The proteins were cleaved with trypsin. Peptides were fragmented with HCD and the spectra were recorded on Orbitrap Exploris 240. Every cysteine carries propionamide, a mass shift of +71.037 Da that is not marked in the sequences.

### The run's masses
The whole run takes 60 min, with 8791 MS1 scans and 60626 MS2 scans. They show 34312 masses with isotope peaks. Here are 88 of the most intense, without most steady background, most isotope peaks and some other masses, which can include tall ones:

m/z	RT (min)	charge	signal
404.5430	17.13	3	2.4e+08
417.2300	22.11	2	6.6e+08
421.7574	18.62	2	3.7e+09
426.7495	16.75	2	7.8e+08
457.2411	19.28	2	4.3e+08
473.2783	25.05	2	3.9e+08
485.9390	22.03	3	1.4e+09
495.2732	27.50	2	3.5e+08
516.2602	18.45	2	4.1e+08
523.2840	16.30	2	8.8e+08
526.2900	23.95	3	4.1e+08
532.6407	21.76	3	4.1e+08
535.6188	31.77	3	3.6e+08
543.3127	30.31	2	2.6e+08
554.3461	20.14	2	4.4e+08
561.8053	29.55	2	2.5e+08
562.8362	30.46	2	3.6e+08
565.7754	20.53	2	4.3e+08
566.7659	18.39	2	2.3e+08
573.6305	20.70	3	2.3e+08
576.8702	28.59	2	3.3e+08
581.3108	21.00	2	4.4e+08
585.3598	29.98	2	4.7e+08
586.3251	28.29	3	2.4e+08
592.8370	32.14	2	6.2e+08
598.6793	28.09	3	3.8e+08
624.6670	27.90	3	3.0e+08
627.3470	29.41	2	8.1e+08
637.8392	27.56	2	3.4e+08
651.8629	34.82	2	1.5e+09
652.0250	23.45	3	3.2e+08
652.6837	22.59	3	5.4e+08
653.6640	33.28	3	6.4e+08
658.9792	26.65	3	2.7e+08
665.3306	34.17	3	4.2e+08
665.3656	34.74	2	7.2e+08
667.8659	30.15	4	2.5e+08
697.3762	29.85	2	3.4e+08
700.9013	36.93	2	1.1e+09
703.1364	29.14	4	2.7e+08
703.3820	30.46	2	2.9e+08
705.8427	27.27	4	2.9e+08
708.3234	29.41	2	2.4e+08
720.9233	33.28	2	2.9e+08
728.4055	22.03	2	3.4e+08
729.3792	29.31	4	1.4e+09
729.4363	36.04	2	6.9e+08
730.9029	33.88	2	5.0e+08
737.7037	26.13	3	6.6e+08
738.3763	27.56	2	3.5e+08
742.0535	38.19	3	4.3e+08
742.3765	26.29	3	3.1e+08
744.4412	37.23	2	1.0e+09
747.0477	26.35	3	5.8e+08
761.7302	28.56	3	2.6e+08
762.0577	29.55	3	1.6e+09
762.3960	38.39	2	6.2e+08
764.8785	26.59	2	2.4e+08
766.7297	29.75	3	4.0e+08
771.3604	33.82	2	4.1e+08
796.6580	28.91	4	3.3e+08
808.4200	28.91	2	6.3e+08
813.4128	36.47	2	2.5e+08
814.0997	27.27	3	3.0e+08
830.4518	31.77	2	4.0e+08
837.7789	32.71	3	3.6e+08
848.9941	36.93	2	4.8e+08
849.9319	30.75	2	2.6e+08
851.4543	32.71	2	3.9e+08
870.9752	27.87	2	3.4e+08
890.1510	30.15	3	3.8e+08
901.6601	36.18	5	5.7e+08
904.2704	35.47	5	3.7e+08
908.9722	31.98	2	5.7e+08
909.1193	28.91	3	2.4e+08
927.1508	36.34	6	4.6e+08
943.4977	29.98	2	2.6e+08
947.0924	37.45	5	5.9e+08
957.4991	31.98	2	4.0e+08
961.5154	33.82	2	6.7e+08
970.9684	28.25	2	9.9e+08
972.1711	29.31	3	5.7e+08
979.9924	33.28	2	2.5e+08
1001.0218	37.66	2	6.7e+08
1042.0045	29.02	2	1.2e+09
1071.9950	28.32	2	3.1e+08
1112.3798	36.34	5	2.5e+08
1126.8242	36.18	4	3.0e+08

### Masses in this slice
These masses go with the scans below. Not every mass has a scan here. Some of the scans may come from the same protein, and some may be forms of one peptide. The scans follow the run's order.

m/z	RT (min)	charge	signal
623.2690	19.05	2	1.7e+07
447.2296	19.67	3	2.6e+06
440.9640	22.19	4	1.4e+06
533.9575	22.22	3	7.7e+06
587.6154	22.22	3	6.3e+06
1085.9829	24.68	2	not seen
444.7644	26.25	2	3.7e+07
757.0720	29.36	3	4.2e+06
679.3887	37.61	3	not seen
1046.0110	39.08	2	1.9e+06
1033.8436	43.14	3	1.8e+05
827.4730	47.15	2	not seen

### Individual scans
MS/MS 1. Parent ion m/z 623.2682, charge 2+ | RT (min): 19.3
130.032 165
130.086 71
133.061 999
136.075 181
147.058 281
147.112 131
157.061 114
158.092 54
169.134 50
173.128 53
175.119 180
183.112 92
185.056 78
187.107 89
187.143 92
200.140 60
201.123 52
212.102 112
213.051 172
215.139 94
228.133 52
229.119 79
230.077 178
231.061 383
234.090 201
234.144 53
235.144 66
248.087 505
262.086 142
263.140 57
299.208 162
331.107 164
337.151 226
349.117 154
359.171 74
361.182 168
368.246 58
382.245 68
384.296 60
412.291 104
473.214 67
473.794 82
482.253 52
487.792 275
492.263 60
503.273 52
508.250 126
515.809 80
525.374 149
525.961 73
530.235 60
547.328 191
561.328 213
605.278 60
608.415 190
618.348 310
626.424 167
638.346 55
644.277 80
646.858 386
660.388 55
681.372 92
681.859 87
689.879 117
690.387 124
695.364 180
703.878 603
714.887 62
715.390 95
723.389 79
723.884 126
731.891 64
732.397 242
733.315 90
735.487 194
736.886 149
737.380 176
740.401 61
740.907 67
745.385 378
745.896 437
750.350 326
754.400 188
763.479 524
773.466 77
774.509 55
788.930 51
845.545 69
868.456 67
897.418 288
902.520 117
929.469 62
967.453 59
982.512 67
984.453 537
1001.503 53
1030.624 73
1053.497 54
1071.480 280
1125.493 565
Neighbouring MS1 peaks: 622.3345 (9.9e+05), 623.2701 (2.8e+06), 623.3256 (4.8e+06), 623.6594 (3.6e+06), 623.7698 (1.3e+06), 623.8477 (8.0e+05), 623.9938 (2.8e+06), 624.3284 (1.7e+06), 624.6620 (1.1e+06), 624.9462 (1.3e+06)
Proposed sequence: CSSFQNFGER
P(correct): 99%
Also possible: -
Marked peaks: 147.058: a1, 158.092: y1-NH3, 175.119: y1, 234.090: a2, 262.086: b2, 331.107: b3-H2O, 349.117: b3, 361.182: y3, 508.250: y4, 750.350: y6, 897.418: y7, 984.453: y8, 1071.480: y9

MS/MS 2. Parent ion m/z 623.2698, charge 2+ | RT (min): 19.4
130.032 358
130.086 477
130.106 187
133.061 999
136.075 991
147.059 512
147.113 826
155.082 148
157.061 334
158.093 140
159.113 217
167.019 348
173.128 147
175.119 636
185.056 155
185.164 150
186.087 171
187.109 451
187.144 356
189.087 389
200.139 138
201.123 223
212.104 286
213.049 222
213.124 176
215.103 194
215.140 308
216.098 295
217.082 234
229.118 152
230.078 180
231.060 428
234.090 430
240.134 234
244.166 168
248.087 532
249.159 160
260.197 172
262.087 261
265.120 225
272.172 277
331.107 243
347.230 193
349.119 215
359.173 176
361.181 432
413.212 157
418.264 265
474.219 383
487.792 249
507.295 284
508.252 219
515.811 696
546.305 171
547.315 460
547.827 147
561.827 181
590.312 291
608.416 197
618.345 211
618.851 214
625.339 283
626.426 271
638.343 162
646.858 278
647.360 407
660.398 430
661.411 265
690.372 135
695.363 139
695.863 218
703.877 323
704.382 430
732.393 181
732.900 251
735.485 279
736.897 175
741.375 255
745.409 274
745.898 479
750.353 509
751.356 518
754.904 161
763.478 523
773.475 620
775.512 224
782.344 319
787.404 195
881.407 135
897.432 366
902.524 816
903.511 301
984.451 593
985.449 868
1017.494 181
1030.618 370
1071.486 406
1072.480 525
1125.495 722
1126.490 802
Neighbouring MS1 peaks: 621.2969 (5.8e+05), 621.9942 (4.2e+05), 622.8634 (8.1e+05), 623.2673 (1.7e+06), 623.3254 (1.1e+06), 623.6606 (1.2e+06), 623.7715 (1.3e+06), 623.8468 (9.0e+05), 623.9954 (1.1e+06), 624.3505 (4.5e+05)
Same precursor as scan 1 and at about the same time. Recurring here: that scan's b3, y1, y3, y4, y6, y7, y8 and y9.
Proposed sequence: CSSFQNFGER
P(correct): 99%
Also possible: -
Marked peaks: 147.059: a1, 158.093: y1-NH3, 175.119: y1, 234.090: a2, 262.087: b2, 331.107: b3-H2O, 349.119: b3, 361.181: y3, 508.252: y4, 750.353: y6, 897.432: y7, 984.451: y8, 1071.486: y9, 1072.480: y9 iso1

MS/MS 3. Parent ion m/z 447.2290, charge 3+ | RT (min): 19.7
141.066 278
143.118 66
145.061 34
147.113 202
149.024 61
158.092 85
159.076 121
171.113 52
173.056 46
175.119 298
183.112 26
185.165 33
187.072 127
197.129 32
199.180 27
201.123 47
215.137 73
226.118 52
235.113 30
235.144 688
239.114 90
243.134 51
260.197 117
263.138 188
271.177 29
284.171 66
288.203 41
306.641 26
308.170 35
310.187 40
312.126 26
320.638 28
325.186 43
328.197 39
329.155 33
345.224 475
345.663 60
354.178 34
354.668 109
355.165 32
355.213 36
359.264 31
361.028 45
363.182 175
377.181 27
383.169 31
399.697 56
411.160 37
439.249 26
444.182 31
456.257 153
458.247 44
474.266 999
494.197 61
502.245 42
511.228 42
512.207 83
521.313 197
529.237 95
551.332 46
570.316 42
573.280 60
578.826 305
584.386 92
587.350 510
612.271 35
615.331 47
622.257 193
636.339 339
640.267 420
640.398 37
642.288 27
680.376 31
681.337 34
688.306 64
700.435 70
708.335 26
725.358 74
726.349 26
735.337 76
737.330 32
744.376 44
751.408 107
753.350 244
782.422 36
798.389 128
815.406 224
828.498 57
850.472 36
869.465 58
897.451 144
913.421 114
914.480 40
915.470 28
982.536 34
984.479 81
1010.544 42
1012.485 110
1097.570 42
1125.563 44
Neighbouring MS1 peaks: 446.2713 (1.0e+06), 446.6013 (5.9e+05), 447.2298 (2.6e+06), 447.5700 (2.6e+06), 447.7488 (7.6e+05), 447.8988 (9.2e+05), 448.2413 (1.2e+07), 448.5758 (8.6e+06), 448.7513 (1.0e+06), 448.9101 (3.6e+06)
Proposed sequence: YVYVAELM[+15.9949]AHK
P(correct): 99%
Also possible: -
Marked peaks: 147.113: y1, 235.144: a2, 263.138: b2, 284.171: y2, 308.170: y5²⁺, 355.213: y3, 399.697: y7-NH3²⁺, 502.245: y4, 551.332: y5-CH4SO, 615.331: y5, 680.376: y6-CH4SO, 725.358: b6, 726.349: y6-H2O, 744.376: y6, 751.408: y7-CH4SO, 798.389: y7-NH3, 815.406: y7, 897.451: y8-NH3, 914.480: y8
Looks chimeric with: GDTHTQILEGLR [z=3] - 173.056: b2, 175.119: y1, 288.203: y2, 345.224: y3, 474.266: y4, 587.350: y5, 640.267: b6, 700.435: y6, 828.498: y7

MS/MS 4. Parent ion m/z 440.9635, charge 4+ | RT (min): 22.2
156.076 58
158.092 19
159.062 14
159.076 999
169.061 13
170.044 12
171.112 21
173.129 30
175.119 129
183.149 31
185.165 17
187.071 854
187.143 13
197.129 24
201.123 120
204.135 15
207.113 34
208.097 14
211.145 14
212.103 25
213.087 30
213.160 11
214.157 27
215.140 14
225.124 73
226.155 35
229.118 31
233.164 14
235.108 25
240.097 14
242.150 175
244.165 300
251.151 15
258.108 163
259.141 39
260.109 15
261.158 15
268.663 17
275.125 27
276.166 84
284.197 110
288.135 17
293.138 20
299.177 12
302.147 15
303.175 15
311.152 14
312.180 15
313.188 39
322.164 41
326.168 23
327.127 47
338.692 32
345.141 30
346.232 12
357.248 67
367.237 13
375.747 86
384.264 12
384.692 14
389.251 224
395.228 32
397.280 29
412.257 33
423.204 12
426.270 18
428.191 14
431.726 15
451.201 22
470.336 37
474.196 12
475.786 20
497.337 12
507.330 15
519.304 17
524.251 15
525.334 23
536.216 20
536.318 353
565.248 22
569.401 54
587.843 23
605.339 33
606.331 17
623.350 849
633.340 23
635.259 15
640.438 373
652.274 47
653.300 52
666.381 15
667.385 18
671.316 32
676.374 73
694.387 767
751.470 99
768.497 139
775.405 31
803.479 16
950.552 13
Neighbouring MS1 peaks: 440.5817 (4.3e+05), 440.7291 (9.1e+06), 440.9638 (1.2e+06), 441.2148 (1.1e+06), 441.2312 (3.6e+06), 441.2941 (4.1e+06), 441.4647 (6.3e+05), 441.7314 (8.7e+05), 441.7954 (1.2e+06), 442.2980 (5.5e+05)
Proposed sequence: GDIHTFPLDLSNSAHH
P(correct): 90%
Also possible: -
Marked peaks: 156.076: y1, 212.103: b4²⁺, 275.125: y2-H2O, 293.138: y2, 384.692: b7²⁺, 423.204: b4, 451.201: y4, 524.251: b5, 565.248: y5, 635.259: y6-NH3, 652.274: y6, 653.300: b6-H2O, 671.316: b6

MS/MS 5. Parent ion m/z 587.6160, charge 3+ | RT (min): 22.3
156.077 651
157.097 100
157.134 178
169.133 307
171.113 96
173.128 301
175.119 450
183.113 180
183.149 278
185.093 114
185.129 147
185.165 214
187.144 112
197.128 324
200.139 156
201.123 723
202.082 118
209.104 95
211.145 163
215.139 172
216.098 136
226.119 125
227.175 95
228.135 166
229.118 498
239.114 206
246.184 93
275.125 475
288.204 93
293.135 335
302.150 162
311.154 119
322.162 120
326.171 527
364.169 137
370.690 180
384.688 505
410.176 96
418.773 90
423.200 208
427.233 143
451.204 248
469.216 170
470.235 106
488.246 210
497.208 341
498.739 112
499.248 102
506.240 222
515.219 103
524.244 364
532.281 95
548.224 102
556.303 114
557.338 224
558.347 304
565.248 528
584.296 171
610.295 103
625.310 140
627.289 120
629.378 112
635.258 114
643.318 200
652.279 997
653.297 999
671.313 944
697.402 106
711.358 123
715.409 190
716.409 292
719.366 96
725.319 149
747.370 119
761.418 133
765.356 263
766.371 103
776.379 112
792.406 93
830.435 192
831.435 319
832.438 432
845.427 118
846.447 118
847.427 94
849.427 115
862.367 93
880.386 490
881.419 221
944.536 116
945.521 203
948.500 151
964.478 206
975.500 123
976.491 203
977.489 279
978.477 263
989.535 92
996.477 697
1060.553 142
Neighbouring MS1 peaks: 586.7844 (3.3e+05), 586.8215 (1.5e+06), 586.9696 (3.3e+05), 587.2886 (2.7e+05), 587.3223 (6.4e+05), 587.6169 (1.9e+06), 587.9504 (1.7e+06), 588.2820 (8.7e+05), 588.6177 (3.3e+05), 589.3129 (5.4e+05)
The same neutral mass as scan 4, at another charge and at about the same time. The peaks in common include scan 4's b5, b6, b7²⁺, y1, y2, y4, y5 and y6.
Proposed sequence: GDIHTFPLDLSNSAHH
P(correct): 99%
Also possible: -
Marked peaks: 156.077: y1, 275.125: y2-H2O, 293.135: y2, 326.171: PLD internal, 364.169: y3, 384.688: b7²⁺, 410.176: NSAH internal, 423.200: b4, 451.204: y4, 498.739: b9²⁺, 506.240: b5-H2O, 524.244: b5, 548.224: y5-NH3, 565.248: y5, 610.295: y11-H2O²⁺, 635.258: y6-NH3, 643.318: a6, 652.279: y6, 653.297: b6-H2O, 671.313: b6, 765.356: y7, 862.367: y8-H2O, 880.386: y8, 978.477: b9-H2O, 996.477: b9

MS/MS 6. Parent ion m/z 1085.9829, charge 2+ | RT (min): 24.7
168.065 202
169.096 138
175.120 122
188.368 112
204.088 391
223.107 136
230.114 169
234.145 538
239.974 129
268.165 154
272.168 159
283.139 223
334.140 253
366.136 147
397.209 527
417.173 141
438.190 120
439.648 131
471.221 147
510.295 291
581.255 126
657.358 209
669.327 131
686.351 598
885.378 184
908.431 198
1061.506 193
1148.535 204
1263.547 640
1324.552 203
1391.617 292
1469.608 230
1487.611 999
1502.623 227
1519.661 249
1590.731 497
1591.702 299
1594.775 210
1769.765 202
Proposed sequence: YSTTQAQQDSD[-18.0106]GSYFLYSK
P(correct): 60%
Also possible: YSTTQAQQDSDGS[-18.0106]YFLYSK 20%
Marked peaks (first sequence): 223.107: a2, 230.114: TQ internal, 234.145: y2, 334.140: b3-H2O, 397.209: y3, 510.295: y4, 581.255: b5, 657.358: y5, 1061.506: y9, 1148.535: y10, 1263.547: y11, 1391.617: y12, 1502.623: y13-NH3, 1519.661: y13, 1590.731: y14

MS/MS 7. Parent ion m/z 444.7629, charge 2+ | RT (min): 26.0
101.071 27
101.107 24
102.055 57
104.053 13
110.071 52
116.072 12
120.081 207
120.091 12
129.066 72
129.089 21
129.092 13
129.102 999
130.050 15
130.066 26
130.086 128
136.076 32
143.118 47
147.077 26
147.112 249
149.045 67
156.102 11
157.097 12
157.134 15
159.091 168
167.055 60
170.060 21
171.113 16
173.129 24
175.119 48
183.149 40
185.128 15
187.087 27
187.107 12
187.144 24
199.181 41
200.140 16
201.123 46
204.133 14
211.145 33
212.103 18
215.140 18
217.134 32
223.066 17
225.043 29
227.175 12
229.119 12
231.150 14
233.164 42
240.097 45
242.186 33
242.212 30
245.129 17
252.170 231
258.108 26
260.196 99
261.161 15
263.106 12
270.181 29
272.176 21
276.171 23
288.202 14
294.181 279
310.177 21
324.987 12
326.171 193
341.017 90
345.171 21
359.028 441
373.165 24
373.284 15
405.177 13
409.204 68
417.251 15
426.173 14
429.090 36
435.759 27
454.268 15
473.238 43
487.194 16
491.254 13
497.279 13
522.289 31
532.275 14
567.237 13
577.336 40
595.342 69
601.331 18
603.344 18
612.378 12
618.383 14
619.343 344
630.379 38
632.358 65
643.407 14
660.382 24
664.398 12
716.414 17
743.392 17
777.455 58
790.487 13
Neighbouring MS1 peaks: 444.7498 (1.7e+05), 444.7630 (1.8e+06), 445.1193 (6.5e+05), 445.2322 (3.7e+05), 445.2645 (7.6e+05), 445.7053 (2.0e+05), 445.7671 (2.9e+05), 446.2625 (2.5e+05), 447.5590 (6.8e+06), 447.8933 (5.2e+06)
Proposed sequence: AVVPLDFK
P(correct): 99%
Also possible: -
Marked peaks: 101.107: imm(K), 120.081: imm(F), 129.102: y1-H2O, 130.086: y1-NH3, 143.118: a2, 147.112: y1, 171.113: b2, 242.186: a3, 252.170: b3-H2O, 270.181: b3, 276.171: y2-H2O, 294.181: y2, 310.177: y5²⁺, 326.171: PLD internal, 409.204: y3, 435.759: precursor-H2O²⁺, 473.238: PLDF internal, 522.289: y4, 577.336: b6-H2O, 595.342: b6, 601.331: y5-H2O, 619.343: y5

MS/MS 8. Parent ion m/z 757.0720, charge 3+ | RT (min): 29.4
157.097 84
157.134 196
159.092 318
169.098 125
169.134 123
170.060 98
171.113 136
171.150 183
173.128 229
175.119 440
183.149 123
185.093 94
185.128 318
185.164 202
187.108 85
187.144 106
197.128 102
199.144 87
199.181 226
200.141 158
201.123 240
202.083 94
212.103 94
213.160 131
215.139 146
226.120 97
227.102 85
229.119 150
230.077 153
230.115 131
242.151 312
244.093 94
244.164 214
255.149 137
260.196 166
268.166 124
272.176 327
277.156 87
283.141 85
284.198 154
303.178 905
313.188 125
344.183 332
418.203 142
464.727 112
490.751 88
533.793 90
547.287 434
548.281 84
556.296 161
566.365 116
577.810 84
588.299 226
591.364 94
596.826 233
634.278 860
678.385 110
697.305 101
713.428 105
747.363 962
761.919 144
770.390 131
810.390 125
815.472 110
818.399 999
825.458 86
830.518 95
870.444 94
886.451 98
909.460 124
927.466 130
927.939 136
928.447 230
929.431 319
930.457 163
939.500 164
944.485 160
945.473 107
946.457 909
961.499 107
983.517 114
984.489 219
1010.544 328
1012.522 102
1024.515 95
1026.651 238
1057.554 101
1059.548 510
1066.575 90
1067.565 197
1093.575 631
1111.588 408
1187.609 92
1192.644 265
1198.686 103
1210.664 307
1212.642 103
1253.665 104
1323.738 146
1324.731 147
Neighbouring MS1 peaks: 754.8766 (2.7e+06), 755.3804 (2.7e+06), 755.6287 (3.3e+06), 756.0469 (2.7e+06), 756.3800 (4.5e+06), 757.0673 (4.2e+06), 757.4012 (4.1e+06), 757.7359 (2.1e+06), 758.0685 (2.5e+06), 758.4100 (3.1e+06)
Proposed sequence: IAVIGHSFGGATVLQALSEDQR
P(correct): 99%
Also possible: -
Marked peaks: 157.134: a2, 171.113: AV internal, 173.128: TV-CO internal, 175.119: y1, 185.128: b2, 185.164: VI-CO internal, 201.123: TV internal, 212.103: GAT-H2O internal, 213.160: VI internal, 230.115: GAT internal, 242.151: LQ internal, 244.093: DQ internal, 284.198: b3, 303.178: y2, 313.188: LQA internal, 418.203: y3, 464.727: y8-H2O²⁺, 547.287: b12-H2O²⁺, 556.296: b12²⁺, 591.364: b6, 596.826: b13-H2O²⁺, 634.278: y5, 678.385: b7, 747.363: y6, 761.919: b16²⁺, 818.399: y7, 825.458: b8, 928.447: y8-H2O, 929.431: y8-NH3, 939.500: b10, 946.457: y8, 984.489: y19-H2O²⁺, 1010.544: b11, 1059.548: y9, 1093.575: b12-H2O, 1111.588: b12, 1192.644: b13-H2O, 1210.664: b13, 1323.738: b14, 1324.731: b14 iso1

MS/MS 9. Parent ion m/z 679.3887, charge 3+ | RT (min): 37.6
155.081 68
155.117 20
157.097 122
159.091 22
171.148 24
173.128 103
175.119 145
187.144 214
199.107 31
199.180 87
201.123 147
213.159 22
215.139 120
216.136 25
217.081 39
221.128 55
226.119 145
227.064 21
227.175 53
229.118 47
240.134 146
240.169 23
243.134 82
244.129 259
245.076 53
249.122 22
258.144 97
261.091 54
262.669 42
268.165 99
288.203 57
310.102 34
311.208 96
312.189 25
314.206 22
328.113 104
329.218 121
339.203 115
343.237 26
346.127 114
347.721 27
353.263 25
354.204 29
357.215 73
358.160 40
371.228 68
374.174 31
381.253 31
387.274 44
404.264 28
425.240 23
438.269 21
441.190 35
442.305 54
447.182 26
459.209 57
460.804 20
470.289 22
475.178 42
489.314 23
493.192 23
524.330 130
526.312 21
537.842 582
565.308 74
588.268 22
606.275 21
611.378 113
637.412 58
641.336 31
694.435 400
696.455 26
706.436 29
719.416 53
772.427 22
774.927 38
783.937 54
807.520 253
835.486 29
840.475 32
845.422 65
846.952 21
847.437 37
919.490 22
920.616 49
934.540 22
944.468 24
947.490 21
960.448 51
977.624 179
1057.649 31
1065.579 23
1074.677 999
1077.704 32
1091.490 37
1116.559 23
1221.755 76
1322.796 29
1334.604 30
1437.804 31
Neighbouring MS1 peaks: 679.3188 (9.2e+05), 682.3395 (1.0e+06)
Proposed sequence: VGSLLEDTFPGLLGLHVLR
P(correct): 99%
Also possible: -
Marked peaks: 155.081: PG internal, 157.097: b2, 173.128: SL-CO internal, 175.119: y1, 199.180: LL-CO internal, 201.123: SL internal, 213.159: VL internal, 215.139: LE-CO internal, 216.136: a3, 217.081: DT internal, 221.128: TF-CO internal, 226.119: b3-H2O, 227.064: ED-H2O internal, 227.175: LL internal, 240.134: GSL-H2O internal, 243.134: LE internal, 244.129: b3, 245.076: ED internal, 249.122: TF internal, 258.144: GSL internal, 262.669: y4²⁺, 268.165: PGL internal, 288.203: y2, 314.206: SLL internal, 328.113: EDT-H2O internal, 329.218: a4, 339.203: b4-H2O, 346.127: EDT internal, 347.721: y6²⁺, 357.215: b4, 358.160: LED internal, 371.228: GSLL internal, 387.274: y3, 404.264: y7²⁺, 438.269: PGLLG internal, 459.209: LEDT internal, 460.804: y8²⁺, 489.314: y9²⁺, 493.192: EDTF internal, 524.330: y4, 537.842: y10²⁺, 611.378: y11²⁺, 637.412: y5, 694.435: y6, 719.416: y13²⁺, 774.927: y14-H2O²⁺, 783.937: y14²⁺, 807.520: y7, 840.475: y15²⁺, 944.468: b9-H2O, 977.624: y9, 1057.649: y10-NH3, 1074.677: y10, 1116.559: b11, 1221.755: y11, 1322.796: y12, 1437.804: y13

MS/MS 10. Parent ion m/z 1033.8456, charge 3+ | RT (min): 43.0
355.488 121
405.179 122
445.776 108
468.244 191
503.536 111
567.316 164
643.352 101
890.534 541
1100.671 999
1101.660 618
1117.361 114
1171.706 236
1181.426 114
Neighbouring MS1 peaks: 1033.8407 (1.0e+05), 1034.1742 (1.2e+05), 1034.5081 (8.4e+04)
Proposed sequence: GFAEQFMYEYSINYGQAPLPLLVGYTK
P(correct): 60%
Also possible: -
Marked peaks: 405.179: b4, 445.776: y8²⁺, 468.244: y4, 567.316: y5, 890.534: y8, 1100.671: y10, 1171.706: y11

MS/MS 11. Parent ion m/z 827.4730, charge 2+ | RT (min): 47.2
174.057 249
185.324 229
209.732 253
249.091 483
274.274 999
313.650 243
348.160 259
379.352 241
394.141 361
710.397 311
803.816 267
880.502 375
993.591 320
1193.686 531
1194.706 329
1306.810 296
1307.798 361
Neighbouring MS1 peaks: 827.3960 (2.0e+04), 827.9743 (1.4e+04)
Proposed sequence: M[+15.9949]TVLSLLGLGLAFFR
P(correct): 90%
Also possible: -
Marked peaks: 249.091: b2, 348.160: b3, 710.397: y6, 880.502: y8, 993.591: y9, 1193.686: y11, 1306.810: y12

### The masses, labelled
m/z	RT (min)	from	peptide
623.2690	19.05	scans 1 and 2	CSSFQNFGER
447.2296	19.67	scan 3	YVYVAELM[+15.9949]AHK
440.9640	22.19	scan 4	GDIHTFPLDLSNSAHH
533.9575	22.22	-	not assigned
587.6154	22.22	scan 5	GDIHTFPLDLSNSAHH
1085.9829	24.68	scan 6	YSTTQAQQDSD[-18.0106]GSYFLYSK (uncertain)
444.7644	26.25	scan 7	AVVPLDFK
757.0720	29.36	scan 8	IAVIGHSFGGATVLQALSEDQR
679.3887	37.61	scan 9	VGSLLEDTFPGLLGLHVLR
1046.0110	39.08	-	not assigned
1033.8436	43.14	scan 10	GFAEQFMYEYSINYGQAPLPLLVGYTK (uncertain)
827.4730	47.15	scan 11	M[+15.9949]TVLSLLGLGLAFFR